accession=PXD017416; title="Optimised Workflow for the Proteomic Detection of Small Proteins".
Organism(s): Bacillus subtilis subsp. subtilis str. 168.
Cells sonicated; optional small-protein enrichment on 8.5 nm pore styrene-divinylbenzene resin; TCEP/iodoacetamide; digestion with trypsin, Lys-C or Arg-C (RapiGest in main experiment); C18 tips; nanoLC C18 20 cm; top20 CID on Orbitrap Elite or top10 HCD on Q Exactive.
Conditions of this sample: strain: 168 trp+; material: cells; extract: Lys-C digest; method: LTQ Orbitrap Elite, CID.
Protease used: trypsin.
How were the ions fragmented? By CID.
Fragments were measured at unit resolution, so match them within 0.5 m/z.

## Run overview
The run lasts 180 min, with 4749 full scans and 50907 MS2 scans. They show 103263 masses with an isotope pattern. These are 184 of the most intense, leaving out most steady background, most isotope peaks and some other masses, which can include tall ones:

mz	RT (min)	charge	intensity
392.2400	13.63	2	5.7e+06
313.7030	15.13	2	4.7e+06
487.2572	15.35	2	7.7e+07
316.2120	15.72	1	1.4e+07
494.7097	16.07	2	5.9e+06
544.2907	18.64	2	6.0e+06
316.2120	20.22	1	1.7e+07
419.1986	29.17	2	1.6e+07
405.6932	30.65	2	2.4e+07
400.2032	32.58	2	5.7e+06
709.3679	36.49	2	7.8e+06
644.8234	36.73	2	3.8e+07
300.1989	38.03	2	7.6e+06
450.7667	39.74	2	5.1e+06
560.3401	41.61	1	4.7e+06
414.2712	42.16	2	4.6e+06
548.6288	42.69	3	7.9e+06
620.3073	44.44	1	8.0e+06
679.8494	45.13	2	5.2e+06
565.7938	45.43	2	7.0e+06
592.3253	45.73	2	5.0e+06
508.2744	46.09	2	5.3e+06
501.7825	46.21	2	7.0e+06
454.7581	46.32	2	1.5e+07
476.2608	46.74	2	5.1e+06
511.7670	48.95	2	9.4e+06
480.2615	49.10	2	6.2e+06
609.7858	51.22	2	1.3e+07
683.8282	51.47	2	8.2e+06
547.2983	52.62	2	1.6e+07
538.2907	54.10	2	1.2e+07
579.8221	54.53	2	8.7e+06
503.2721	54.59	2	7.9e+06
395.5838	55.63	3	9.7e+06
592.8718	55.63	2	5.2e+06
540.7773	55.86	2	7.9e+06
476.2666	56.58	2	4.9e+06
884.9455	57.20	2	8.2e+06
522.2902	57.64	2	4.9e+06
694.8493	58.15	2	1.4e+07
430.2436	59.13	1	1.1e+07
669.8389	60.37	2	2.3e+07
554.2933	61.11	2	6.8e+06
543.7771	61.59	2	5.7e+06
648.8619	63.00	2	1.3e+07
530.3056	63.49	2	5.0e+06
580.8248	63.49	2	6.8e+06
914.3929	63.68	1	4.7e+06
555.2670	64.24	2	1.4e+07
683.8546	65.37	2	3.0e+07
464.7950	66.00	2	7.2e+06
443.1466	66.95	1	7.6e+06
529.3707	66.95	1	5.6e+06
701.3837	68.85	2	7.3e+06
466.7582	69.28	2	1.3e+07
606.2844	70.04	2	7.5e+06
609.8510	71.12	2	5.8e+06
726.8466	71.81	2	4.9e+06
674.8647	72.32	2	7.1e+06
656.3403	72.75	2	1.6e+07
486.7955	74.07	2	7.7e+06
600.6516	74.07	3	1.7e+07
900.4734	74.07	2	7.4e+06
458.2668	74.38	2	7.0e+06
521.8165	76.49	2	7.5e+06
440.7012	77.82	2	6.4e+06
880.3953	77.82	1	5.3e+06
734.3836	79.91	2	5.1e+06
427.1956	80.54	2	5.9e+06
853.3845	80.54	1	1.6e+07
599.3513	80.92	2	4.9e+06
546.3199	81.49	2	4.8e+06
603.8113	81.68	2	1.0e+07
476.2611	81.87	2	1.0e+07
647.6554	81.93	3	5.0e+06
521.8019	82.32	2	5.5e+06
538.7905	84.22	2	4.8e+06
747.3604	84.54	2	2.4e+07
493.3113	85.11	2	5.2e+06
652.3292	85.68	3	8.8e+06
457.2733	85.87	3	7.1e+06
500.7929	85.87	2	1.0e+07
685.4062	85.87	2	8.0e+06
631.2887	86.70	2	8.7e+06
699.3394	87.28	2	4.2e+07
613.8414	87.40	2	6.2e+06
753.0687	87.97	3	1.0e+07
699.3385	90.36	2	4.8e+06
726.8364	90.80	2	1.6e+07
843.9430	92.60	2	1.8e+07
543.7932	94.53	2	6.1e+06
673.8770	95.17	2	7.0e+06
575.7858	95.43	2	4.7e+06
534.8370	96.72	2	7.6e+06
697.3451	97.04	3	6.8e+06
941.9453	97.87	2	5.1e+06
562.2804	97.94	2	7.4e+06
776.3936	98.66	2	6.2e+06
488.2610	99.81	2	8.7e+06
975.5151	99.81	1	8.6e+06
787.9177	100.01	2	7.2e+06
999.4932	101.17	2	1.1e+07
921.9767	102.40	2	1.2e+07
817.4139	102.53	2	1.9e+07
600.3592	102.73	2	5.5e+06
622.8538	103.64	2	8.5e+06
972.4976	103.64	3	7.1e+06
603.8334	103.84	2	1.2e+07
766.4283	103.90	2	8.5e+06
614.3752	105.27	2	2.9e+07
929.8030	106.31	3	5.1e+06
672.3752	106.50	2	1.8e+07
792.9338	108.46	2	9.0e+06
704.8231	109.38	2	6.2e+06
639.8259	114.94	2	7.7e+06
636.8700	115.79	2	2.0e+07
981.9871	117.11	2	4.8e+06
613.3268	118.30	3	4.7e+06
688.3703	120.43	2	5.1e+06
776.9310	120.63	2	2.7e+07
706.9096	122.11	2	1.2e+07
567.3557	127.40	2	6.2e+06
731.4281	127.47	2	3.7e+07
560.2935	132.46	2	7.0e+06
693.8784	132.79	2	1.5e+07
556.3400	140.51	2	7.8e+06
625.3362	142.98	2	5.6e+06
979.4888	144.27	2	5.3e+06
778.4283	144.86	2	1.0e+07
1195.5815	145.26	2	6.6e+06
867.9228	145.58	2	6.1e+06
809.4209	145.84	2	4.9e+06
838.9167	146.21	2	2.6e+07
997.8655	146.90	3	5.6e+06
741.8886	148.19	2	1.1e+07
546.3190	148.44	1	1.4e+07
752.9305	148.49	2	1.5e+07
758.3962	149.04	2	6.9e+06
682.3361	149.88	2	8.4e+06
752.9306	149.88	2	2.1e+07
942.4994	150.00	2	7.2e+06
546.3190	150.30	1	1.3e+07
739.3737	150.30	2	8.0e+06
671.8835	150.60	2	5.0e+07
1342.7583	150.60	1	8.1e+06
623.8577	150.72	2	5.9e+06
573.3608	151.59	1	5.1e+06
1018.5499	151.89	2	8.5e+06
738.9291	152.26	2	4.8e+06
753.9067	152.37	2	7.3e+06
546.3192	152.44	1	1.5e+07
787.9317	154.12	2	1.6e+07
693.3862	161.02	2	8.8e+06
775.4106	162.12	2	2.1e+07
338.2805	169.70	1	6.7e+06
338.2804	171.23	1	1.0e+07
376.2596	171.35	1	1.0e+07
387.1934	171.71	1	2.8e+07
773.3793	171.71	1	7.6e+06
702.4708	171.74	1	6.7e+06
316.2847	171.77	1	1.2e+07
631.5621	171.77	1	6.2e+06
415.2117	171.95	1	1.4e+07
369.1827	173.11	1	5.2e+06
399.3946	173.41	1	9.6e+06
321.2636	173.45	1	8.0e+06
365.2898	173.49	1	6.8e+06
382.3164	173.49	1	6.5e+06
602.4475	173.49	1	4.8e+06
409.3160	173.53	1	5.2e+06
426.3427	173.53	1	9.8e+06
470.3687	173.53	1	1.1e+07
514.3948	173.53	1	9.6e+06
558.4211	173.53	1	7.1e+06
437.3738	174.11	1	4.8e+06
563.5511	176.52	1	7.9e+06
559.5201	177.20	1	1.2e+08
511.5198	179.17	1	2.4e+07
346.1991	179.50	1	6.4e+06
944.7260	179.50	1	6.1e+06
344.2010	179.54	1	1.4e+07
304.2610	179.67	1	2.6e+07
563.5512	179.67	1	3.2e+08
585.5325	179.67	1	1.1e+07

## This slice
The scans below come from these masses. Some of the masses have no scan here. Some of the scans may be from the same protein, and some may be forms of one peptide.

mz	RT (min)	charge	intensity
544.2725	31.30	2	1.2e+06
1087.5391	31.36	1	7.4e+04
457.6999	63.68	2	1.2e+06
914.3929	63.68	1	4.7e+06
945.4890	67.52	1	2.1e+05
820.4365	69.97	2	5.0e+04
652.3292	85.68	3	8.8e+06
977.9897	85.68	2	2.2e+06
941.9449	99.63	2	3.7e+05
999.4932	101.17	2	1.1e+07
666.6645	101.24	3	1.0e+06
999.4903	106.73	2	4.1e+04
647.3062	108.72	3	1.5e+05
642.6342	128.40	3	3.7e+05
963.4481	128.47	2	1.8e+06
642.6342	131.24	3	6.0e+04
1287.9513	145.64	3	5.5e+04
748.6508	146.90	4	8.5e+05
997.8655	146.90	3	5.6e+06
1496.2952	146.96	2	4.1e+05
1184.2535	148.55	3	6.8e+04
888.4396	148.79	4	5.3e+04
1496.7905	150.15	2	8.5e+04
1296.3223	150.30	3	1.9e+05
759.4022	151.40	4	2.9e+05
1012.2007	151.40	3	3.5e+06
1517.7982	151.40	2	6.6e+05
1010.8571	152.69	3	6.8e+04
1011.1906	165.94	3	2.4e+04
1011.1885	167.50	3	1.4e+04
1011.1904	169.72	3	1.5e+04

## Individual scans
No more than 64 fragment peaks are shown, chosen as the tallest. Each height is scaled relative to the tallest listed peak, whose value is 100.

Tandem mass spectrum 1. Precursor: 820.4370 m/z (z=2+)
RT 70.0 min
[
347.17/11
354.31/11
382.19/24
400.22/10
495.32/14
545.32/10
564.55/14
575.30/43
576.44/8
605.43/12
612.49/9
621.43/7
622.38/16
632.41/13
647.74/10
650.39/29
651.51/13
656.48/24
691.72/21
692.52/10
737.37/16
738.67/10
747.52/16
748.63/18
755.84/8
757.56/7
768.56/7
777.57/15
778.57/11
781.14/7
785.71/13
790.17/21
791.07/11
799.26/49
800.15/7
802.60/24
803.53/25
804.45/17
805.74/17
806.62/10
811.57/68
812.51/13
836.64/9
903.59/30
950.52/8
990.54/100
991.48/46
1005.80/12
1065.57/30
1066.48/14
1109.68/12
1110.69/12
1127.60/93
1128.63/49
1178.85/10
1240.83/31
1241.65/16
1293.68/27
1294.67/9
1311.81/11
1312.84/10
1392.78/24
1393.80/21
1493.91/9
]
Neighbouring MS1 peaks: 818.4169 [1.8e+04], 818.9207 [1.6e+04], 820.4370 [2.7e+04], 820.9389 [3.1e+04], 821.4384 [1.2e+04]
Annotated peaks: y3 +VTK at 347.17; y5 +LD at 575.30; y7 +ND at 804.45; y8 +V at 903.59; y9 +S at 990.54; y10 +H at 1127.60; y10(2+) at 564.55; y11 +L at 1240.83; y12 +A at 1311.81; y12(2+) at 656.48; y14(2+) +IA at 748.63; b5 at 400.22; b7 +LH at 650.39; b8 +S at 737.37; b9 +V at 836.64; b10 +N at 950.52; b11 +D at 1065.57; b13 +LD at 1293.68; b14 +V at 1392.78; b15 +T at 1493.91; b15(2+) at 747.52; b5-18 at 382.19; b6-18 at 495.32; b7-18 at 632.41; a7 at 622.38; parent-18(2+) at 811.57; y5 iso1 at 576.44; b7 iso1 at 651.51; y9 iso1 at 991.48; b11 iso1 at 1066.48; y10 iso1 at 1128.63; y11 iso1 at 1241.65; y12 iso1 at 1312.84; b14 iso1 at 1393.80
Best hit: GSIAALHSVNDLDVTK (firm, 99%)
Source protein: Flagellin (hag, P02968)

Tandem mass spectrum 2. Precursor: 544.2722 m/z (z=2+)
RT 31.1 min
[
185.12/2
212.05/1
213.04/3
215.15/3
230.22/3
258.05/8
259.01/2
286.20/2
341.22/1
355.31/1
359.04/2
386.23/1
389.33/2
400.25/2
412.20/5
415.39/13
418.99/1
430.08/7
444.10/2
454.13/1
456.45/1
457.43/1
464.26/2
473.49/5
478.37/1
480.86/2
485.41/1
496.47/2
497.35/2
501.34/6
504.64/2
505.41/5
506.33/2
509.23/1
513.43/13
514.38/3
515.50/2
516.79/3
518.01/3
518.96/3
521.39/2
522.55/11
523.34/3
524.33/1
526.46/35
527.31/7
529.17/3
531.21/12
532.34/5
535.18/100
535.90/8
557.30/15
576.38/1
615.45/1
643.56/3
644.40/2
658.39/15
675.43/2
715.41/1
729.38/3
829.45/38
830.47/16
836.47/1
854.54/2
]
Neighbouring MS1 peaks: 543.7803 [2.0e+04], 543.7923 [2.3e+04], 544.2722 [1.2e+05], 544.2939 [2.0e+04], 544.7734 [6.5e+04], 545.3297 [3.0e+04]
Annotated peaks: y5 at 557.30; y6 +T at 658.39; y7 +A at 729.38; y8 +T at 830.47; b2 +(carb)-VD at 258.05; b4 +TA at 430.08; b5 +T at 531.21; b4-18 at 412.20; a2 at 230.22; parent-18(2+) at 535.18; b5 iso1 at 532.34
Best hit: (carb)-VDTATPANQK (good, 85%); alternatively something unlisted (speculative, 15%)
Source protein: Flagellin (hag, P02968)

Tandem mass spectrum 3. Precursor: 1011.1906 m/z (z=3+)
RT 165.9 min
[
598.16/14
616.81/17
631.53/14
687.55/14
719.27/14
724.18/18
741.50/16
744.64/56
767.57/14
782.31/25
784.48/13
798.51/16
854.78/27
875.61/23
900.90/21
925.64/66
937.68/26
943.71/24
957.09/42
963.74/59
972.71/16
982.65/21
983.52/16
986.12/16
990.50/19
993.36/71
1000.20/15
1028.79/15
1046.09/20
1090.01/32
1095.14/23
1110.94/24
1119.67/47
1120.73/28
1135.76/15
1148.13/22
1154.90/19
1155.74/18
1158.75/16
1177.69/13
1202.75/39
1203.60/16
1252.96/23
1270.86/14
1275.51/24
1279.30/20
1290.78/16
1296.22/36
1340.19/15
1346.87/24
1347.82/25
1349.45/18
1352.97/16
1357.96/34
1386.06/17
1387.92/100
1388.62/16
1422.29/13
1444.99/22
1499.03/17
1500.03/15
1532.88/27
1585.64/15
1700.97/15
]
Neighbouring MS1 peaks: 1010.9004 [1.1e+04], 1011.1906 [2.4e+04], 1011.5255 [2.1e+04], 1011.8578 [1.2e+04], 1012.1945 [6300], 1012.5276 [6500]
Annotated peaks: y7 at 687.55; y8 +G at 744.64; y9 +M at 875.61; y10 +D at 990.50; y11 +E at 1119.67; y13 +NI at 1346.87; y15 +SV at 1532.88; y23(2+) at 1158.75; y25(2+) +QI at 1279.30; y26(2+) +F at 1352.97; b14 at 1499.03; b26(2+) at 1357.96; y19-18(2+) at 993.36; b10 or y20-18(2+) at 1028.79; y11 iso1 at 1120.73; y13 iso1 at 1347.82; b14 iso1 at 1500.03
Best hit: NLVFQIGANATQQISVNIEDMGADALGIK at M+1 (fair, 80%); alternatively something unlisted (speculative, 20%)
Source protein: Flagellin (hag, P02968), if the peptide is right

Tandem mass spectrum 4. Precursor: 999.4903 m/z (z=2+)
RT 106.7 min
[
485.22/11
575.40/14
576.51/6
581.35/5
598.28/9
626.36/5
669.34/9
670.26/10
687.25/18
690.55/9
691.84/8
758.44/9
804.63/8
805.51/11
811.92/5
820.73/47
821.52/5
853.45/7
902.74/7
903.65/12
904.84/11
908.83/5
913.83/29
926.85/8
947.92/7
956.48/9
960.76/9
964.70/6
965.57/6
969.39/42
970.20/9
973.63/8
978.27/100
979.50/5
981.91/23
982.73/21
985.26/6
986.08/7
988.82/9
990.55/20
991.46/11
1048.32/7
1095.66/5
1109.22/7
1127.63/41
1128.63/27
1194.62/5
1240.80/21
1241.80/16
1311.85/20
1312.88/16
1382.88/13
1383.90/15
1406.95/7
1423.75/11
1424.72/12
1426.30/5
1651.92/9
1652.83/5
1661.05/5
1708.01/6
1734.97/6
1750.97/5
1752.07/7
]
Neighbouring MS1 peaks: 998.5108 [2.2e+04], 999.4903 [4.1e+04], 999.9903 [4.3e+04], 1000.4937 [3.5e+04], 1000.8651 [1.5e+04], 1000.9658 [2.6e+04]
Compared with scan 1, the neutral mass is about 358.11 Da heavier. The peaks in common include that scan's y5, y7, y8, y10, y11 and y12. Shifted by that mass: scan 1's b5 to 758.44 (b8 here), b8 to 1095.66 (b11 here), b9 to 1194.62 (b12 here), b11 to 1423.75 (b14 here), b13 to 1651.92 (b16 here).
Annotated peaks: y5 at 575.40; y6 +D at 690.55; y7 +N at 804.63; y8 +V at 903.65; y10 +HS at 1127.63; y11 +L at 1240.80; y12 +A at 1311.85; y13 +A at 1382.88; y13(2+) at 691.84; y16(2+) +GSI at 820.73; y18(2+) +AD at 913.83; b7 at 687.25; b8 +A at 758.44; b11 +LHS at 1095.66; b12 +V at 1194.62; b14 +ND at 1423.75; b16 +LD at 1651.92; b17 +V at 1750.97; y9-17 at 973.63; b5-18 at 485.22; b6-18 at 598.28; b7-18 at 669.34; b9-18 at 853.45; y5 iso1 at 576.51; y10 iso1 at 1128.63; y11 iso1 at 1241.80; y12 iso1 at 1312.88; b14 iso1 at 1424.72; b16 iso1 at 1652.83
Best hit: (carb)-EADGSIAALHSVNDLDVTK (fair, 80%); alternatively something unlisted (speculative, 20%)
Source protein: Flagellin (hag, P02968), if the peptide is right

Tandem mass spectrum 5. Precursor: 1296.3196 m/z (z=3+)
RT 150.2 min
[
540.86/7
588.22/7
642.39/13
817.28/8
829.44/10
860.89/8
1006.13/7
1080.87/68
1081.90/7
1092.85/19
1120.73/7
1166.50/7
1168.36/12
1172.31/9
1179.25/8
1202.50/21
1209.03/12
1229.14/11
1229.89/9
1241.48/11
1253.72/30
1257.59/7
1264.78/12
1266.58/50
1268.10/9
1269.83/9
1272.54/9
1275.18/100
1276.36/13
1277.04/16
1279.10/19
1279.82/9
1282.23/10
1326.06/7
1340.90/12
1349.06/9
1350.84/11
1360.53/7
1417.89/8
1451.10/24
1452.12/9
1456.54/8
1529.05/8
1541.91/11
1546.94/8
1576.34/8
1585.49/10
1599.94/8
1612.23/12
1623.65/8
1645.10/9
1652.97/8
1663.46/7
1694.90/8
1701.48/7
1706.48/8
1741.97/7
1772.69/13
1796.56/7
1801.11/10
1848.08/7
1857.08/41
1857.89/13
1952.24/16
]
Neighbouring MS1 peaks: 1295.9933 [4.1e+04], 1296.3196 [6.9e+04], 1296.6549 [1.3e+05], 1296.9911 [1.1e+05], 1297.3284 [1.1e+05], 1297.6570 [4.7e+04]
Annotated peaks: y5 at 642.39; y9 at 1080.87; y10 +Q at 1209.03; y12 +NQ at 1451.10; y24(2+) at 1326.06; y31(3+) at 1166.50; b11 at 1350.84; b29(2+) at 1623.65; b33(2+) at 1857.08; b33-18(2+) at 1848.08; y9 iso1 at 1081.90; y12 iso1 at 1452.12
Best hit: (carb)-EMSEFTKNNILSQASQAMLAQANQQPQNVLQLLR (speculative, 35%); alternatively something unlisted (fair, 65%)
Source protein: Flagellin (hag, P02968), if the peptide is right

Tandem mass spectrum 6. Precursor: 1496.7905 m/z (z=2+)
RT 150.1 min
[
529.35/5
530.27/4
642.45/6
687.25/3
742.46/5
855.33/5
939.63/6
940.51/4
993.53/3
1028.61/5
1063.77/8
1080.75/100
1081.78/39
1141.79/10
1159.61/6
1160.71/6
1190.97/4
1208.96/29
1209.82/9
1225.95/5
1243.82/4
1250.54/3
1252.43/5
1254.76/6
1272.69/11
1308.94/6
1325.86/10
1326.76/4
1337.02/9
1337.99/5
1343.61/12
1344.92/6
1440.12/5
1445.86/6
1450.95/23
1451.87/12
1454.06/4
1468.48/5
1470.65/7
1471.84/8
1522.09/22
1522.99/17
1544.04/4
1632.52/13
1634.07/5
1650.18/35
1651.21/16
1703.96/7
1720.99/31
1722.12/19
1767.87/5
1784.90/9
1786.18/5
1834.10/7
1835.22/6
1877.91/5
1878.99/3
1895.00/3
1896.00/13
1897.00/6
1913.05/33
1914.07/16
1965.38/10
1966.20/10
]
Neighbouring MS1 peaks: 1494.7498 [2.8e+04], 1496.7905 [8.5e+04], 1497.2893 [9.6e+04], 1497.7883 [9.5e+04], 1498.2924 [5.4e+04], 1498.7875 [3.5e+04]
Annotated peaks: y4 at 529.35; y5 +L at 642.45; y9 at 1080.75; y10 +Q at 1208.96; y11 +Q at 1337.02; y12 +N at 1450.95; y13 +A at 1522.09; y14 +Q at 1650.18; y15 +A at 1720.99; y16 +L at 1834.10; y17 +M at 1965.38; y22(2+) at 1225.95; b7 at 742.46; b10 +SQA at 1028.61; b11 +M at 1159.61; b12 +L at 1272.69; b13 +A at 1343.61; b14 +Q at 1471.84; b17 +ANQ at 1784.90; b18 +Q at 1913.05; y9-17 at 1063.77; y10-18 at 1190.97; y15-17 at 1703.96; b9-18 at 939.63; b11-18 at 1141.79; b12-18 at 1254.76; b17-17 at 1767.87; b18-18 at 1895.00; b18-17 at 1896.00; b13-18 or y24(2+) at 1325.86; y9 iso1 at 1081.78; y10 iso1 at 1209.82; y11 iso1 at 1337.99; y12 iso1 at 1451.87; y13 iso1 at 1522.99; y14 iso1 at 1651.21; y15 iso1 at 1722.12; y16 iso1 at 1835.22; b18-17 iso1 at 1897.00; b18 iso1 at 1914.07; y17 iso1 at 1966.20
Best hit: N(deam)NILSQASQAMLAQANQQPQNVLQLLR (tentative, 55%); alternatively NN(deam)ILSQASQAMLAQANQQPQNVLQLLR (speculative, 35%); alternatively NNILSQ(deam)ASQAMLAQANQQPQNVLQLLR (speculative, 5%)
The doubt is over which residue is modified.
Source protein: Flagellin (hag, P02968)

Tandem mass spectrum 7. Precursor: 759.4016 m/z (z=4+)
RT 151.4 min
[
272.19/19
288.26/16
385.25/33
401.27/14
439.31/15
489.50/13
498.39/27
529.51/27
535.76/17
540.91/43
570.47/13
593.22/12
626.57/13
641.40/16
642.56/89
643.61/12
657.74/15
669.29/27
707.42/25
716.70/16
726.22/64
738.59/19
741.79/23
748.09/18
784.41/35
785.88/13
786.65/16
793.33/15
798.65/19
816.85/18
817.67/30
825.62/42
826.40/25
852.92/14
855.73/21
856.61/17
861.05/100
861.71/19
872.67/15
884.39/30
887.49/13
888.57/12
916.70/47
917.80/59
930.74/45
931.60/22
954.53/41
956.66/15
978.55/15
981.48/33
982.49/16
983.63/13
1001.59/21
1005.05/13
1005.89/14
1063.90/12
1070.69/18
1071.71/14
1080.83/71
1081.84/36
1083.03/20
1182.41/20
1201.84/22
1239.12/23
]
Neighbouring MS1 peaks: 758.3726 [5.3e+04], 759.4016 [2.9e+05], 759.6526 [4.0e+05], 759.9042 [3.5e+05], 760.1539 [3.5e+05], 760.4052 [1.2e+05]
Annotated peaks: y2 +LR at 288.26; y3 +L at 401.27; y4 +Q at 529.51; y5 +L at 642.56; y6 +V at 741.79; y7 +N at 855.73; y9 +PQ at 1080.83; y9(2+) at 540.91; y11(2+) +QQ at 669.29; y12(2+) +N at 726.22; y14(2+) +QA at 825.62; y15(2+) +A at 861.05; y16(2+) +L at 917.80; b2 +(carb)-NN at 272.19; b3 +I at 385.25; b4 +L at 498.39; b7 +SQA at 784.41; b10 +SQA at 1070.69; b11 +M at 1201.84; b15(2+) at 793.33; y5 iso1 at 643.61; b10 iso1 at 1071.71; y9 iso1 at 1081.84
Best hit: (carb)-NNILSQASQAMLAQANQQPQNVLQLLR (good, 85%); alternatively something unlisted (speculative, 15%)
Source protein: Flagellin (hag, P02968)

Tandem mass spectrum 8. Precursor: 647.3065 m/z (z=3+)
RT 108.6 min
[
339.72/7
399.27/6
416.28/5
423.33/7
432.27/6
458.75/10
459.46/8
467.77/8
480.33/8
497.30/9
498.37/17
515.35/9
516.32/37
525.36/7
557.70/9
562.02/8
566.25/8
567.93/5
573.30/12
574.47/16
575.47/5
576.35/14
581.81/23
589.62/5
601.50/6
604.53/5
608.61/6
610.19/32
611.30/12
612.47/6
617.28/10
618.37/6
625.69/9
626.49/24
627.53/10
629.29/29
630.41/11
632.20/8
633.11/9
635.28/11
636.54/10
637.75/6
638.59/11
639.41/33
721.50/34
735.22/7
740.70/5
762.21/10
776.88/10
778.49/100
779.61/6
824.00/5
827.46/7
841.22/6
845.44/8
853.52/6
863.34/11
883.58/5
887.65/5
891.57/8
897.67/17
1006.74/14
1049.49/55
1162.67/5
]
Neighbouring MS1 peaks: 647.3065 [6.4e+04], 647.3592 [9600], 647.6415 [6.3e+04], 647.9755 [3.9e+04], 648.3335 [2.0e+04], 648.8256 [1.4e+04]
Annotated peaks: y4 at 459.46; y5 +D at 574.47; y6 +F at 721.50; y7 +G at 778.49; y8 +I at 891.57; y9 +D at 1006.74; b5 at 576.35; b8 +ADT at 863.34; b9(2+) +A at 467.77; b10 +D at 1049.49; b10(2+) at 525.36; b11 +I at 1162.67; b11(2+) at 581.81; b12(2+) +G at 610.19; b15(2+) +FDA at 776.88; b17(2+) +QL at 897.67; y12-18(2+) at 638.59; y16-18(2+) at 824.00; b6-18 at 629.29; b8-18 at 845.44; b9-18(2+) at 458.75; b10-18(2+) at 516.32; b12-18(2+) at 601.50; y5 iso1 at 575.47; b6-18 iso1 at 630.41; y7 iso1 at 779.61
Best hit: (cam)-FADNAADTADIGFDAQLK (fair, 65%); alternatively something unlisted (speculative, 35%)
Source protein: Flagellin (hag, P02968), if the peptide is right

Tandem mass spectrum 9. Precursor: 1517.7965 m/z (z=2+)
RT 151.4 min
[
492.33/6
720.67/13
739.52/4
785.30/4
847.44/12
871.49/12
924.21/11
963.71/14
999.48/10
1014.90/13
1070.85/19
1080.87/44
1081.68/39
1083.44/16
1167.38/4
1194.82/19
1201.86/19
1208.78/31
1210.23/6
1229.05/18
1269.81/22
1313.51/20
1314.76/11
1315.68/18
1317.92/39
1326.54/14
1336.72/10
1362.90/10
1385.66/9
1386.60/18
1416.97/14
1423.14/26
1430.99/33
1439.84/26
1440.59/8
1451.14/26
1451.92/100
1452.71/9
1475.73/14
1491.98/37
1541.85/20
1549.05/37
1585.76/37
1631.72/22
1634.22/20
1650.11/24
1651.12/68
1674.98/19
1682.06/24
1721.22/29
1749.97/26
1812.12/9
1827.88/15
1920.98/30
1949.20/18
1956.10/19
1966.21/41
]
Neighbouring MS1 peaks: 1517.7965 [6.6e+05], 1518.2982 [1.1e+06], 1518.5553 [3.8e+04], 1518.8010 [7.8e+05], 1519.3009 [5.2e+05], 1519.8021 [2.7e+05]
Annotated peaks: y9 at 1080.87; y10 +Q at 1208.78; y12 +NQ at 1451.14; y14 +QA at 1650.11; y15 +A at 1721.22; b8 at 871.49; b9 +Q at 999.48; b10 +A at 1070.85; b11 +M at 1201.86; b12 +L at 1314.76; b13 +A at 1385.66; b16-17 at 1682.06
Best hit: (carb)-NNILSQASQAMLAQANQQPQNVLQLLR (speculative, 35%); alternatively something unlisted (fair, 65%)
Source protein: Flagellin (hag, P02968), if the peptide is right

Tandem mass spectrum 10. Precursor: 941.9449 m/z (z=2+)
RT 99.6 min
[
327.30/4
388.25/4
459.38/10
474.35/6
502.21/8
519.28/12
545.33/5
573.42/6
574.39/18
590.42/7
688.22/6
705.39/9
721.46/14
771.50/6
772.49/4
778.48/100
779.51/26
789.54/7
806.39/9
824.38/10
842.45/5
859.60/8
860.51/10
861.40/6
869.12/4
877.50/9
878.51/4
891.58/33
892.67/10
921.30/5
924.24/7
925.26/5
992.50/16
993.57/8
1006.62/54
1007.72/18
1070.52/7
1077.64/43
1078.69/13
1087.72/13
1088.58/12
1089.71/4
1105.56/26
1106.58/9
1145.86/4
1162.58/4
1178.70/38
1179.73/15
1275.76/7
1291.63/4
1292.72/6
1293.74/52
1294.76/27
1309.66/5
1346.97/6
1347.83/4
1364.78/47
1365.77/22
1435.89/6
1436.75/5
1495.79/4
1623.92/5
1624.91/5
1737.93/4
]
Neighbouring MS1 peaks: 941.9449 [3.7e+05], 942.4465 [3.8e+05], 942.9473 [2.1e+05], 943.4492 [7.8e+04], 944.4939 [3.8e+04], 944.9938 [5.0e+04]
Annotated peaks: y3 +QLK at 388.25; y4 +A at 459.38; y5 +D at 574.39; y6 +F at 721.46; y7 +G at 778.48; y8 +I at 891.58; y9 +D at 1006.62; y10 +A at 1077.64; y11 +T at 1178.70; y12 +D at 1293.74; y13 +A at 1364.78; y14 +A at 1435.89; b5 at 519.28; b6 +A at 590.42; b7 +D at 705.39; b8 +T at 806.39; b9 +A at 877.50; b10 +D at 992.50; b11 +I at 1105.56; b12 +G at 1162.58; b13 +F at 1309.66; b15 +DA at 1495.79; b16 +Q at 1623.92; y12-18 at 1275.76; b5-17 at 502.21; b6-17 at 573.42; b7-17 at 688.22; b9-17 at 860.51; b13-18 at 1291.63; b13-17 at 1292.72; y7 iso1 at 779.51; b9-17 iso1 at 861.40; b9 iso1 at 878.51; y8 iso1 at 892.67; b10 iso1 at 993.57; y9 iso1 at 1007.72; y10 iso1 at 1078.69; b11 iso1 at 1106.58; y11 iso1 at 1179.73; y12 iso1 at 1294.76; y13 iso1 at 1365.77; y14 iso1 at 1436.75; b16 iso1 at 1624.91
Best hit: FADNAADTADIGFDAQLK (firm, 99%)
Source protein: Flagellin (hag, P02968)

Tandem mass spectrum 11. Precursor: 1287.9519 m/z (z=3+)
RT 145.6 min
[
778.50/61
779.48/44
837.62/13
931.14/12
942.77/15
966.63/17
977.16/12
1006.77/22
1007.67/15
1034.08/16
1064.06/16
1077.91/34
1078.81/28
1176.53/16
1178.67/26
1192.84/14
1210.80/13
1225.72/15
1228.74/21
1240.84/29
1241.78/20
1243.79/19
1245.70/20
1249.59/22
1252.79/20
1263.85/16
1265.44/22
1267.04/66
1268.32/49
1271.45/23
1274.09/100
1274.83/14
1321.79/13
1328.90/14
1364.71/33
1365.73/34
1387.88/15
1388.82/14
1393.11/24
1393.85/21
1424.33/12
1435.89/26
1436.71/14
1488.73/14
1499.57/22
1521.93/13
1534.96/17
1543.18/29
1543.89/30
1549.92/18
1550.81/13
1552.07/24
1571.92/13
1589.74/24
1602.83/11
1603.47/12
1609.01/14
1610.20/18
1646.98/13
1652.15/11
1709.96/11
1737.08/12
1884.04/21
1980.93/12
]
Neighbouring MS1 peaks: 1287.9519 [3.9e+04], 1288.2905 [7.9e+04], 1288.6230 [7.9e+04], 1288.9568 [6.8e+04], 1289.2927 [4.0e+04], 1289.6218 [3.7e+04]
Annotated peaks: y7 at 778.50; y9 +DI at 1006.77; y11 +TA at 1178.67; y13 +AD at 1364.71; y14 +A at 1435.89; y15 +N at 1549.92; y30(2+) at 1610.20; b16 at 1609.01; b20(2+) at 1064.06; b24(2+) at 1249.59; b27(2+) +ADT at 1393.11; b30(2+) +ADI at 1543.18; b24-18(2+) at 1240.84; y20(2+) or y10 at 1077.91; y9 iso1 at 1007.67; y13 iso1 at 1365.73; y14 iso1 at 1436.71; y15 iso1 at 1550.81
Best hit: EADGSIAALHSVNDLDVTK(carb)FADNAADTADIGFDAQLK (speculative, 35%); alternatively something unlisted (fair, 65%)
Source protein: Flagellin (hag, P02968), if the peptide is right

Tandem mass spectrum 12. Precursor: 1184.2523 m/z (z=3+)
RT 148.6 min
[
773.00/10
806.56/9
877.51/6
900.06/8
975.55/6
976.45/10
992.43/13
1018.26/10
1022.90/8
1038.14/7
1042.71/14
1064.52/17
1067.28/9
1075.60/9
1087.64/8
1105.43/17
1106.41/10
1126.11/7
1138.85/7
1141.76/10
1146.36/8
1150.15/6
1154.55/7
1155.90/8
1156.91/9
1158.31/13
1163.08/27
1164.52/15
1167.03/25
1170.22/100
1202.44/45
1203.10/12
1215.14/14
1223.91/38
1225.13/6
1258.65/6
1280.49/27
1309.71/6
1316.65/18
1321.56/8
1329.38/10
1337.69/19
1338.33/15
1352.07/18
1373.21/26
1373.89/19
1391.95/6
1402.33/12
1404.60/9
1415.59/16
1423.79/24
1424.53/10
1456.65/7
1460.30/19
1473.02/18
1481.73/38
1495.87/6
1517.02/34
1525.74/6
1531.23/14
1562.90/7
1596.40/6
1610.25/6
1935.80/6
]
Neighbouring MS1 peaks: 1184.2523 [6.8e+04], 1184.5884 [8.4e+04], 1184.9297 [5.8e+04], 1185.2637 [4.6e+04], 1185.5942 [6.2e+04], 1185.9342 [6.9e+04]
Annotated peaks: y14(2+) at 773.00; y19(2+) at 1064.52; y22(2+) +GFD at 1223.91; y23(2+) +I at 1280.49; y24(2+) +D at 1337.69; y25(2+) +A at 1373.21; y26(2+) +T at 1423.79; y28(2+) +AD at 1517.02; b9 at 877.51; b10 +D at 992.43; b11 +I at 1105.43; b13 +GF at 1309.71; b14 +D at 1424.53; b15 +A at 1495.87; b24-18(2+) at 1258.65; b28(2+) or y27(2+) at 1481.73; b11 iso1 at 1106.41
Best hit: FADNAADTADIGFDAQLK(carb)VVDEAINQVSSQRAK (speculative, 30%); alternatively something unlisted (fair, 70%)
Source protein: Flagellin (hag, P02968), if the peptide is right

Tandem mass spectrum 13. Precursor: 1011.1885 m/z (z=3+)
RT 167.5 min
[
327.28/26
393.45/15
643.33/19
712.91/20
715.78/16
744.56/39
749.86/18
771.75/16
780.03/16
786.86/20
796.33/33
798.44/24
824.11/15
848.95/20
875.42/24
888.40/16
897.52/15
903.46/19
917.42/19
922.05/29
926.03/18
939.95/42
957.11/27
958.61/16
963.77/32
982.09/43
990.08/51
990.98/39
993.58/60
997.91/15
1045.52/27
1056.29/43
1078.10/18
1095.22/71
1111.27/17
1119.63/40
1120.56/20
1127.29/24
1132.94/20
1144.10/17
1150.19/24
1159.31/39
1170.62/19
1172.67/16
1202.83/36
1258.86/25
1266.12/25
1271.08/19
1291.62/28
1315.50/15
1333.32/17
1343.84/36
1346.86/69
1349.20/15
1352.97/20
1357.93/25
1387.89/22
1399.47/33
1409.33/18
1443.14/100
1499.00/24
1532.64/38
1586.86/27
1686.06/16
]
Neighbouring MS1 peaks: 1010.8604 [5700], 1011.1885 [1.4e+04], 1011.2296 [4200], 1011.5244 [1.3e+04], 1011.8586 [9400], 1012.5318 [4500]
Annotated peaks: y8 at 744.56; y9 +M at 875.42; y11 +ED at 1119.63; y13 +NI at 1346.86; y15 +SV at 1532.64; y21(2+) at 1095.22; y23(2+) +GA at 1159.31; b3 +NLV at 327.28; b9 at 958.61; b12 +ATQ at 1258.86; b15 +QIS at 1586.86; b16 +V at 1686.06; b18(2+) +NI at 957.11; b24(2+) at 1266.12; b28(2+) at 1443.14; y23-18(2+) at 1150.19; y11 iso1 at 1120.56
Best hit: NLVFQIGAN(deam)ATQQISVNIEDMGADALGIK (fair, 75%); alternatively something unlisted (speculative, 25%)
Source protein: Flagellin (hag, P02968), if the peptide is right

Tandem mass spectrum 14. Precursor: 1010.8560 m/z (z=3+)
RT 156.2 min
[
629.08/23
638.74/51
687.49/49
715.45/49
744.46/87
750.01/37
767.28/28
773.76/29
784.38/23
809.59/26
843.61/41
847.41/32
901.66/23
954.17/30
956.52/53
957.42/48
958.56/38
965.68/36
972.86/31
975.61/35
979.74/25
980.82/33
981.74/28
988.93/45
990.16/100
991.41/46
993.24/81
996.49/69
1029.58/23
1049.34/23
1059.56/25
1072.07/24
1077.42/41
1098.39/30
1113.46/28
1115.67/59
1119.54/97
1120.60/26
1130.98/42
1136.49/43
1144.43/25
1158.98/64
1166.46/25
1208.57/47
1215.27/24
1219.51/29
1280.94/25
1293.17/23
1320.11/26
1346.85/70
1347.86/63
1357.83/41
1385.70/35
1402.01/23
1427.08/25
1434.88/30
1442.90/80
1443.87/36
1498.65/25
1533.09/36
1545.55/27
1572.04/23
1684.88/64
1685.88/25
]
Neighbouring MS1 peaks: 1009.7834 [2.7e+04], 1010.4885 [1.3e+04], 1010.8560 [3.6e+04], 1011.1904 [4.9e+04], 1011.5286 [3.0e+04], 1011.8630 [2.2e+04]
Annotated peaks: y7 at 687.49; y8 +G at 744.46; y11 +EDM at 1119.54; y13 +NI at 1346.85; y15(2+) +SV at 767.28; y23(2+) at 1158.98; y24(2+) +I at 1215.27; y27(2+) +VFQ at 1402.01; b6 at 715.45; b13 at 1385.70; b14 +I at 1498.65; b14(2+) at 750.01; b16 +SV at 1684.88; b18(2+) +NI at 956.52; b21(2+) +EDM at 1144.43; b23(2+) +GA at 1208.57; b26(2+) +DAL at 1357.83; b28(2+) +GI at 1442.90; b15-18(2+) at 784.38; y11 iso1 at 1120.60; y13 iso1 at 1347.86; b16 iso1 at 1685.88
Best hit: NLVFQIGANATQQISVNIEDMGADALGIK (good, 90%)
Source protein: Flagellin (hag, P02968)

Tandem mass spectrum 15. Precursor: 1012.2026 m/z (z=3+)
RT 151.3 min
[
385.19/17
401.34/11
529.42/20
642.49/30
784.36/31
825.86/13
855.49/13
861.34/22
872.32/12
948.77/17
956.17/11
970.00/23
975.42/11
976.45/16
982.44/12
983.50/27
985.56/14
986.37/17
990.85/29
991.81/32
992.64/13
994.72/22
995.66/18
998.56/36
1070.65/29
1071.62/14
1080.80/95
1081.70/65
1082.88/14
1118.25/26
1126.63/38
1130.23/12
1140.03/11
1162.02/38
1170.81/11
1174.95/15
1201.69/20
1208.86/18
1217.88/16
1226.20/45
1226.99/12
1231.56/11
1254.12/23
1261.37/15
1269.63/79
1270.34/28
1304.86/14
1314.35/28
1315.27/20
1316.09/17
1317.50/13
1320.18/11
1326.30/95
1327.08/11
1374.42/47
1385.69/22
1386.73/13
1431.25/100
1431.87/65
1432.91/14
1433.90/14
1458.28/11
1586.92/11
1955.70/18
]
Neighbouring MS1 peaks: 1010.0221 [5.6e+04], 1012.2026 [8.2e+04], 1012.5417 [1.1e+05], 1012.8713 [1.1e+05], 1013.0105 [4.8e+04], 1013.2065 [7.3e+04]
The same neutral mass as scan 7, at another charge and at about the same time. The peaks in common include that scan's b11, y3, y4, y5, y7, y9, y14(2+) and y15(2+).
Annotated peaks: y3 +LLR at 401.34; y4 +Q at 529.42; y5 +L at 642.49; y7 +NV at 855.49; y9 +PQ at 1080.80; y10 +Q at 1208.86; y14(2+) at 825.86; y15(2+) +A at 861.34; y21(2+) at 1162.02; y23(2+) +SQ at 1269.63; b3 +(carb)-NNI at 385.19; b7 at 784.36; b10 +SQA at 1070.65; b11 +M at 1201.69; b13 +LA at 1385.69; b23(2+) at 1254.12; b25(2+) +QL at 1374.42; b9-17 at 982.44; y8 or y17(2+) at 983.50; b10 iso1 at 1071.62; y9 iso1 at 1081.70; b13 iso1 at 1386.73
Best hit: (carb)-NNILSQASQAMLAQANQQPQNVLQLLR (fair, 80%); alternatively something unlisted (speculative, 20%)
Source protein: Flagellin (hag, P02968), if the peptide is right

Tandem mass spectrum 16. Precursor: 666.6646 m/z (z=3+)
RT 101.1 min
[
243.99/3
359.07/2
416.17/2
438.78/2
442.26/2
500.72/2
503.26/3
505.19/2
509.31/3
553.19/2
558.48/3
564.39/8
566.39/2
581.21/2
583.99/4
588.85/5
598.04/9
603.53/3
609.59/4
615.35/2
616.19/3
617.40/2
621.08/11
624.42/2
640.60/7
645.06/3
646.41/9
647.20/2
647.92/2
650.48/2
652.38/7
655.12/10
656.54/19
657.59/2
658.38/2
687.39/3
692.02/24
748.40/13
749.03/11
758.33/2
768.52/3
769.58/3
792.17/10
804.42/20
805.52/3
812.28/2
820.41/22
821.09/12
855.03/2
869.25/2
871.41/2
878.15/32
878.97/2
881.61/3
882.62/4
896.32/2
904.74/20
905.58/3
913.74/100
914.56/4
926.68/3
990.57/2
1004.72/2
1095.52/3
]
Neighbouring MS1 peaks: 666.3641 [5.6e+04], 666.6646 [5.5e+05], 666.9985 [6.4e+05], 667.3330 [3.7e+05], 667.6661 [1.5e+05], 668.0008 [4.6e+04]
Compared with scan 1, this peptide measures about 358.11 Da heavier. Recurring here: scan 1's y7, y10(2+), y12(2+) and y14(2+). Shifted by that mass, divided by the ion's charge: scan 1's b5 to 758.33 (b8 here), b8 to 1095.52 (b11 here), b15(2+) to 926.68 (b18(2+) here).
Annotated peaks: y7 at 804.42; y10(2+) +HSV at 564.39; y11(2+) +L at 621.08; y12(2+) +A at 656.54; y13(2+) +A at 692.02; y14(2+) +I at 748.40; y15(2+) +S at 792.17; y16(2+) +G at 820.41; y17(2+) +D at 878.15; y18(2+) +A at 913.74; b2 +(carb)-EA at 243.99; b5 +DGS at 503.26; b6 +I at 616.19; b7 +A at 687.39; b8 +A at 758.33; b9 +L at 871.41; b11 +HS at 1095.52; b12(2+) +V at 598.04; b13(2+) +N at 655.12; b18(2+) at 926.68; y18-18(2+) at 904.74; y7 iso1 at 805.52
Best hit: (carb)-EADGSIAALHSVNDLDVTK (good, 85%); alternatively something unlisted (speculative, 15%)
Source protein: Flagellin (hag, P02968)

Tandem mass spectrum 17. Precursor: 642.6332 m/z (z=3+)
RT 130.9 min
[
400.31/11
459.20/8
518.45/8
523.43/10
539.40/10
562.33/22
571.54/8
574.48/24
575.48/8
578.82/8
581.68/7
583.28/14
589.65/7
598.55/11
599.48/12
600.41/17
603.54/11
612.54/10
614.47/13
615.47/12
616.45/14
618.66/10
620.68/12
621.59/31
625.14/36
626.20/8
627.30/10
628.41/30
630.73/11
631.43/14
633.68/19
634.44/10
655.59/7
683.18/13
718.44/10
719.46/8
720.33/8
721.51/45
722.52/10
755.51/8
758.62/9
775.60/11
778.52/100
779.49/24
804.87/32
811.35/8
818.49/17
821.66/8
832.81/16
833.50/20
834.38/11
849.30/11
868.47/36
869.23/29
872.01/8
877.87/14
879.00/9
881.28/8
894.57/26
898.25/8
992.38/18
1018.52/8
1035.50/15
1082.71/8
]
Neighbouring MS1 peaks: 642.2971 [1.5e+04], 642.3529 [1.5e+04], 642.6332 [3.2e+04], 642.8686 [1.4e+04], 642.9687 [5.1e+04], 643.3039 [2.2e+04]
Relative to scan 10, this peptide measures about 43.00 Da heavier. Shared peaks include that scan's y5, y6 and y7. Shifted by that mass: scan 10's b5 to 562.33, b10 to 1035.50.
Annotated peaks: y5 at 574.48; y6 +F at 721.51; y7 +G at 778.52; y10(2+) +ADI at 539.40; y13(2+) +ADT at 683.18; y14(2+) +A at 718.44; y15(2+) +N at 775.60; y17(2+) +AD at 868.47; b5 at 562.33; b10 at 1035.50; b10(2+) at 518.45; b12(2+) +IG at 603.54; y5 iso1 at 575.48; y6 iso1 at 722.52; y7 iso1 at 779.49
Best hit: (carb)-FADNAADTADIGFDAQLK (good, 85%); alternatively something unlisted (speculative, 15%)
Source protein: Flagellin (hag, P02968)

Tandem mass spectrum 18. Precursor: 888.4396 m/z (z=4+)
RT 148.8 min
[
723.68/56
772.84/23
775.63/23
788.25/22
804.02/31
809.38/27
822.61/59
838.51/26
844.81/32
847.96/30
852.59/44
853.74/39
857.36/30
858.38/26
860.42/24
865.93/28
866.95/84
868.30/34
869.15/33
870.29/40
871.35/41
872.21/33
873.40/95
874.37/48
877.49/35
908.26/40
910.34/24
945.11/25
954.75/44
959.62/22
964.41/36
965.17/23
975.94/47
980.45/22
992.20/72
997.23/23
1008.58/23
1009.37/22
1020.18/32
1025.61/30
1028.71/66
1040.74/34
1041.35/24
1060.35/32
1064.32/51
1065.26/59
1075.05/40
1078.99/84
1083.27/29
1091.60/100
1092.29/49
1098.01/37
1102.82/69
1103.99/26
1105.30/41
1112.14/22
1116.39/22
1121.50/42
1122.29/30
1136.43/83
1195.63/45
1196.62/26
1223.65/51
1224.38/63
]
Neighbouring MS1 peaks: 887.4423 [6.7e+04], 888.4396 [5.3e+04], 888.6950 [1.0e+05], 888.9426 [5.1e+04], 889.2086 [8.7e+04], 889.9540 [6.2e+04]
Annotated peaks: y7 at 775.63; y16(2+) at 908.26; y18(2+) +QL at 1028.71; y19(2+) +A at 1064.32; y20(2+) +D at 1121.50; y21(2+) +F at 1195.63; y22(2+) +G at 1223.65; b9 at 877.49; b18(2+) at 954.75; b8-18 at 788.25
Best hit: FADNAADTADIGFDAQLK(carb)VVDEAINQVSSQRAK (tentative, 40%); alternatively something unlisted (tentative, 60%)
Source protein: Flagellin (hag, P02968), if the peptide is right

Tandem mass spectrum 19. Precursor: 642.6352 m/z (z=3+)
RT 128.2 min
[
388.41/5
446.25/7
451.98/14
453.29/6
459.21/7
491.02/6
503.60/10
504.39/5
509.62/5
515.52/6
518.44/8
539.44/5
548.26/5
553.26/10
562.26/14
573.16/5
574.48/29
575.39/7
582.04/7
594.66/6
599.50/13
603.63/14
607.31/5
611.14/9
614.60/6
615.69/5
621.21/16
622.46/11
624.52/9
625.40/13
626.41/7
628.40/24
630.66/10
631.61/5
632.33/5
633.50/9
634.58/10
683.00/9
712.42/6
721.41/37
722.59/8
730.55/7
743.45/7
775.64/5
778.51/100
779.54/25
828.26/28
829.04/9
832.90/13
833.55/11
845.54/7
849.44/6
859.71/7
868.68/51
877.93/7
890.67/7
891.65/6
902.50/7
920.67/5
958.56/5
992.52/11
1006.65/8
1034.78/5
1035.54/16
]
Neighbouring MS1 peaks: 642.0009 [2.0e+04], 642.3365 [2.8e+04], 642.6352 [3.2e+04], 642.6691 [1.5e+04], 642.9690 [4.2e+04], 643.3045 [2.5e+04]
Same precursor as scan 17, but 3 min earlier. Shared peaks include that scan's b12(2+), y5, y6, y7, y10(2+), y13(2+), y15(2+) and y17(2+).
Annotated peaks: y3 +QLK at 388.41; y5 +DA at 574.48; y6 +F at 721.41; y7 +G at 778.51; y9 +DI at 1006.65; y10(2+) +A at 539.44; y13(2+) +ADT at 683.00; y15(2+) +NA at 775.64; y16(2+) +D at 832.90; y17(2+) +A at 868.68; b5 at 562.26; b6 +A at 633.50; b8 +DT at 849.44; b9 +A at 920.67; b10 +D at 1035.54; b12(2+) +IG at 603.63; b9-18(2+) at 451.98; y5 iso1 at 575.39; y6 iso1 at 722.59; y7 iso1 at 779.54
Best hit: (carb)-FADNAADTADIGFDAQLK (good, 85%); alternatively something unlisted (speculative, 15%)
Source protein: Flagellin (hag, P02968)

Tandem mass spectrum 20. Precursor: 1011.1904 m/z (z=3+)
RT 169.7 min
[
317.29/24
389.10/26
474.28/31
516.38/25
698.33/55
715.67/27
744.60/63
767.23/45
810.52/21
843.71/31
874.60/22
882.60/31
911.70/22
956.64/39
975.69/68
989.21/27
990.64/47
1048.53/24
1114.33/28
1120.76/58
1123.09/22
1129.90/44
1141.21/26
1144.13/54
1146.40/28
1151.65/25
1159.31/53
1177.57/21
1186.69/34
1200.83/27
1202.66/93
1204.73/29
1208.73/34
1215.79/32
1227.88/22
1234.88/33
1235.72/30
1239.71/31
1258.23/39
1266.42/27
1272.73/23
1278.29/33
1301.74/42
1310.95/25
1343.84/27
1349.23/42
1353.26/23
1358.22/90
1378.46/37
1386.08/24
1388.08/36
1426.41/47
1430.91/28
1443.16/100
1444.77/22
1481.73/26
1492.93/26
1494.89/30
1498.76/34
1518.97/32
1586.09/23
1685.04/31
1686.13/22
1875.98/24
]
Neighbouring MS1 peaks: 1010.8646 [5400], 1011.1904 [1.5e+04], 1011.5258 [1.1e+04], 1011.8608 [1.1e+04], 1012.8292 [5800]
Relative to scan 14, this peptide measures about 1.00 Da heavier. Recurring here: that scan's b14, b16, b23(2+), b26(2+), b28(2+), y8 and y23(2+).
Annotated peaks: y3 +GIK at 317.29; y8 at 744.60; y10 +DM at 990.64; y23(2+) at 1159.31; y24(2+) +I at 1215.79; y26(2+) +FQ at 1353.26; b4 at 474.28; b11 at 1129.90; b14 +QQI at 1498.76; b15 +S at 1586.09; b16 +V at 1685.04; b23(2+) at 1208.73; b24(2+) +D at 1266.42; b25(2+) +A at 1301.74; b26(2+) +L at 1358.22; b28(2+) +GI at 1443.16; b12-18 at 1239.71; b26-18(2+) at 1349.23; b16 iso1 at 1686.13
Best hit: NLVFQIGANATQQISVN(deam)IEDMGADALGIK (tentative, 50%); alternatively NLVFQIGANATQQISVNIEDMGADALGIK at M+1 (speculative, 5%); alternatively something unlisted (tentative, 45%)
The extra dalton could be deamidation or an isotope peak.
Source protein: Flagellin (hag, P02968), if the peptide is right

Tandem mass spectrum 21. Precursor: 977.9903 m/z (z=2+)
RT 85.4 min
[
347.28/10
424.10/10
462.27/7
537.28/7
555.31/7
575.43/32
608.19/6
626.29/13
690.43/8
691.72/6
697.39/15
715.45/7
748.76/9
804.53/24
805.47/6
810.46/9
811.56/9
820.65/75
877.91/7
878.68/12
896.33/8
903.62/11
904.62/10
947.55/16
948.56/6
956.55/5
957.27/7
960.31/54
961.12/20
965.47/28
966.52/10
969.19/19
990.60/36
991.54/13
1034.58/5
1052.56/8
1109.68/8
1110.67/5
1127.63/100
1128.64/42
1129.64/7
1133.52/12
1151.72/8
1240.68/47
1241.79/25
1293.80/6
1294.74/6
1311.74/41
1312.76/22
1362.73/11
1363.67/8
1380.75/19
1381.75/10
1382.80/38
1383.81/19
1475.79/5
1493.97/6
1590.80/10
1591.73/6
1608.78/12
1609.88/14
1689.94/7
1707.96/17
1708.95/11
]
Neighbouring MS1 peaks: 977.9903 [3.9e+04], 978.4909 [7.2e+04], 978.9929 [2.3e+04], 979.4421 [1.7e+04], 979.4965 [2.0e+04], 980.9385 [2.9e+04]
Relative to scan 16, this peptide measures about 43.01 Da lighter. Recurring here: scan 16's y7, y14(2+), y16(2+) and y17(2+). Moved by the same mass: scan 16's b8 to 715.45, b11 to 1052.56.
Annotated peaks: y3 +VTK at 347.28; y4 +D at 462.27; y5 +L at 575.43; y6 +D at 690.43; y7 +N at 804.53; y8 +V at 903.62; y9 +S at 990.60; y10 +H at 1127.63; y11 +L at 1240.68; y12 +A at 1311.74; y13 +A at 1382.80; y14(2+) +I at 748.76; y16(2+) +GS at 820.65; y17(2+) +D at 877.91; b8 at 715.45; b10 +LH at 965.47; b11 +S at 1052.56; b12 +V at 1151.72; b14 +ND at 1380.75; b15 +L at 1493.97; b16 +D at 1608.78; b17 +V at 1707.96; y10-18 at 1109.68; y12-18 at 1293.80; y16-18(2+) at 811.56; b6-18 at 555.31; b7-18 at 626.29; b8-18 at 697.39; b9-18 at 810.46; b10-18 at 947.55; b11-18 at 1034.58; b14-18 at 1362.73; b15-18 at 1475.79; b16-18 at 1590.80; b17-18 at 1689.94; parent-18(2+) at 969.19; y7 iso1 at 805.47; b10-18 iso1 at 948.56; b10 iso1 at 966.52; y9 iso1 at 991.54; y10 iso1 at 1128.64; y11 iso1 at 1241.79; y12 iso1 at 1312.76; b14 iso1 at 1381.75; y13 iso1 at 1383.81; b16 iso1 at 1609.88; b17 iso1 at 1708.95
Best hit: EADGSIAALHSVNDLDVTK (firm, 99%)
Source protein: Flagellin (hag, P02968)

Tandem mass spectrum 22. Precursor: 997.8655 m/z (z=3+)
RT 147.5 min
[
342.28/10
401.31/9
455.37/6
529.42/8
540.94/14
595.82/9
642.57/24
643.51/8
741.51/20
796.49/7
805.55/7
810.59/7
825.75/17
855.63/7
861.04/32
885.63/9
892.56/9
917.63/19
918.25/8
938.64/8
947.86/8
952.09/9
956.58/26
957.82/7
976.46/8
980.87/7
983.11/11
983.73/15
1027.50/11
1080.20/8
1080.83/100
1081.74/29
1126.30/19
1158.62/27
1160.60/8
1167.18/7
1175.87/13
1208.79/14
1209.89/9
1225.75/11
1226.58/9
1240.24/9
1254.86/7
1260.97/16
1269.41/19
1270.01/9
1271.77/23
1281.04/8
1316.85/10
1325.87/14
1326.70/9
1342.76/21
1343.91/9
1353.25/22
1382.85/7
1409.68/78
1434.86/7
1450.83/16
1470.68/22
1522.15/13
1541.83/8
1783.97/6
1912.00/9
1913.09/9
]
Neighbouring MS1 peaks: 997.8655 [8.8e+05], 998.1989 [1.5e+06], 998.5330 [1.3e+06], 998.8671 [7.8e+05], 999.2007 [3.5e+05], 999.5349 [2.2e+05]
Against scan 7, the neutral mass is about 43.00 Da lighter. Recurring here: that scan's y4, y5, y7, y9, y9(2+), y14(2+), y15(2+) and y16(2+). Moved by the same mass: scan 7's b3 to 342.28, b4 to 455.37, b10 to 1027.50, b11 to 1158.62.
Annotated peaks: y3 +LLR at 401.31; y4 +Q at 529.42; y5 +L at 642.57; y7 +NV at 855.63; y8 +Q at 983.73; y9 +P at 1080.83; y9(2+) at 540.94; y10 +Q at 1208.79; y12 +NQ at 1450.83; y14(2+) +QA at 825.75; y15(2+) +A at 861.04; y16(2+) +L at 917.63; y17(2+) +M at 983.11; y22(2+) at 1225.75; y23(2+) +S at 1269.41; y24(2+) +L at 1325.87; b3 +NNI at 342.28; b4 +L at 455.37; b9 at 956.58; b10 +A at 1027.50; b11 +M at 1158.62; b12 +L at 1271.77; b13 +A at 1342.76; b15 +QA at 1541.83; b17 +NQ at 1783.97; b17(2+) at 892.56; b18 +Q at 1912.00; b22(2+) at 1175.87; b26(2+) at 1409.68; y24-18(2+) at 1316.85; b8-18 at 810.59; b9-18 at 938.64; b18-18(2+) at 947.86; b7 or y6 at 741.51; b21(2+) or y20(2+) at 1126.30; y5 iso1 at 643.51; y9 iso1 at 1081.74; y10 iso1 at 1209.89; b13 iso1 at 1343.91; b18 iso1 at 1913.09
Best hit: NNILSQASQAMLAQANQQPQNVLQLLR (firm, 99%)
Source protein: Flagellin (hag, P02968)

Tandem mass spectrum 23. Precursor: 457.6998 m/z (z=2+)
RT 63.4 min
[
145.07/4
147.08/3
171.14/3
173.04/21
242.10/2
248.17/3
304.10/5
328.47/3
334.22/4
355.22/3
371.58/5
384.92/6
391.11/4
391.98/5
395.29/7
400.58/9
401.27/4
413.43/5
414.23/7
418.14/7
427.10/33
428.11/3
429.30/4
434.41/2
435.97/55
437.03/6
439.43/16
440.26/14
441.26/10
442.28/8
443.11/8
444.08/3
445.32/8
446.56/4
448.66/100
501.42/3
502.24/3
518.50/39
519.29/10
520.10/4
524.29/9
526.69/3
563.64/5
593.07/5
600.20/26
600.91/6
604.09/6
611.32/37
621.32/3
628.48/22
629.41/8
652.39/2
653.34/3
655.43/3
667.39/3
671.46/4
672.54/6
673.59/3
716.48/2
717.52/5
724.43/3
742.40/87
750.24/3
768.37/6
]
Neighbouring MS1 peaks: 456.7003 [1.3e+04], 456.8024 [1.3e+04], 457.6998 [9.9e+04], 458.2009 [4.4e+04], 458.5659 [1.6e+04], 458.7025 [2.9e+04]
Annotated peaks: y1 +K at 147.08; y2 +T at 248.17; y3 +F at 395.29; y4 +E at 524.29; y5 +S at 611.32; y6 +M at 742.40; b1 +(carb)-E at 173.04; b2 +M at 304.10; b3 +S at 391.11; b5 +EF at 667.39; b6 +T at 768.37; y6-18 at 724.43; b4-18 at 502.24; b6-18 at 750.24; a1 at 145.07; parent-18(2+) at 448.66
Best hit: (carb)-EMSEFTK (good, 85%); alternatively something unlisted (speculative, 15%)
Source protein: Flagellin (hag, P02968) (or a close relative)

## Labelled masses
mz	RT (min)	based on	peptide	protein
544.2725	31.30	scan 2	(carb)-VDTATPANQK	hag
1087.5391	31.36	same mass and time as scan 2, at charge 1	(carb)-VDTATPANQK	hag
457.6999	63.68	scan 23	(carb)-EMSEFTK	hag (or a close relative)
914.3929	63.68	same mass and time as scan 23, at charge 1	(carb)-EMSEFTK	hag (or a close relative)
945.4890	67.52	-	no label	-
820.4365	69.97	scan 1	GSIAALHSVNDLDVTK	hag
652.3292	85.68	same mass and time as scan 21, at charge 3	EADGSIAALHSVNDLDVTK	hag
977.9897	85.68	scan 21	EADGSIAALHSVNDLDVTK	hag
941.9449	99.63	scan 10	FADNAADTADIGFDAQLK	hag
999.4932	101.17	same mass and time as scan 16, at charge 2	(carb)-EADGSIAALHSVNDLDVTK	hag
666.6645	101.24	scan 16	(carb)-EADGSIAALHSVNDLDVTK	hag
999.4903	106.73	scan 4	(carb)-EADGSIAALHSVNDLDVTK (uncertain)	hag, if the peptide is right
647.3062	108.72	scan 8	(cam)-FADNAADTADIGFDAQLK (uncertain)	hag, if the peptide is right
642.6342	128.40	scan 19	(carb)-FADNAADTADIGFDAQLK	hag
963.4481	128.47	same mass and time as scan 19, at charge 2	(carb)-FADNAADTADIGFDAQLK	hag
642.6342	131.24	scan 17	(carb)-FADNAADTADIGFDAQLK	hag
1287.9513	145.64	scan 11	EADGSIAALHSVNDLDVTK(carb)FADNAADTADIGFDAQLK (only a guess)	hag, if the peptide is right
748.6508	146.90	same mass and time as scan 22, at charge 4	NNILSQASQAMLAQANQQPQNVLQLLR	hag
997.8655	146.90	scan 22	NNILSQASQAMLAQANQQPQNVLQLLR	hag
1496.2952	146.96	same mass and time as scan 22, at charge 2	NNILSQASQAMLAQANQQPQNVLQLLR	hag
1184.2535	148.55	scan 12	FADNAADTADIGFDAQLK(carb)VVDEAINQVSSQRAK (only a guess)	hag, if the peptide is right
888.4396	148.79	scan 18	FADNAADTADIGFDAQLK(carb)VVDEAINQVSSQRAK (only a guess)	hag, if the peptide is right
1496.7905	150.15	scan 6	N(deam)NILSQASQAMLAQANQQPQNVLQLLR (site uncertain)	hag
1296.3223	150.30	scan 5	(carb)-EMSEFTKNNILSQASQAMLAQANQQPQNVLQLLR (only a guess)	hag, if the peptide is right
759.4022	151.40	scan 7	(carb)-NNILSQASQAMLAQANQQPQNVLQLLR	hag
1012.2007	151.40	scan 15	(carb)-NNILSQASQAMLAQANQQPQNVLQLLR (uncertain)	hag, if the peptide is right
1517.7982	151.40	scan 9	(carb)-NNILSQASQAMLAQANQQPQNVLQLLR (only a guess)	hag, if the peptide is right
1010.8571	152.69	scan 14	NLVFQIGANATQQISVNIEDMGADALGIK	hag
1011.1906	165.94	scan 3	NLVFQIGANATQQISVNIEDMGADALGIK at M+1 (uncertain)	hag, if the peptide is right
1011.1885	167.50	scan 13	NLVFQIGAN(deam)ATQQISVNIEDMGADALGIK (uncertain)	hag, if the peptide is right
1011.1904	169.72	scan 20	NLVFQIGANATQQISVN(deam)IEDMGADALGIK (uncertain)	hag, if the peptide is right

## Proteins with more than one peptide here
- Scans 1, 2, 6, 7, 10, 14, 16, 17, 19, 21, 22 and 23: 7 peptides of Flagellin (hag, P02968). These scans cover residues 144-219 and 271-304 of its 304 residues. 1 of the peptides could also come from a close relative. Scans 3, 4, 5, 8, 9, 11, 12, 13, 15, 18 and 20 may belong here too.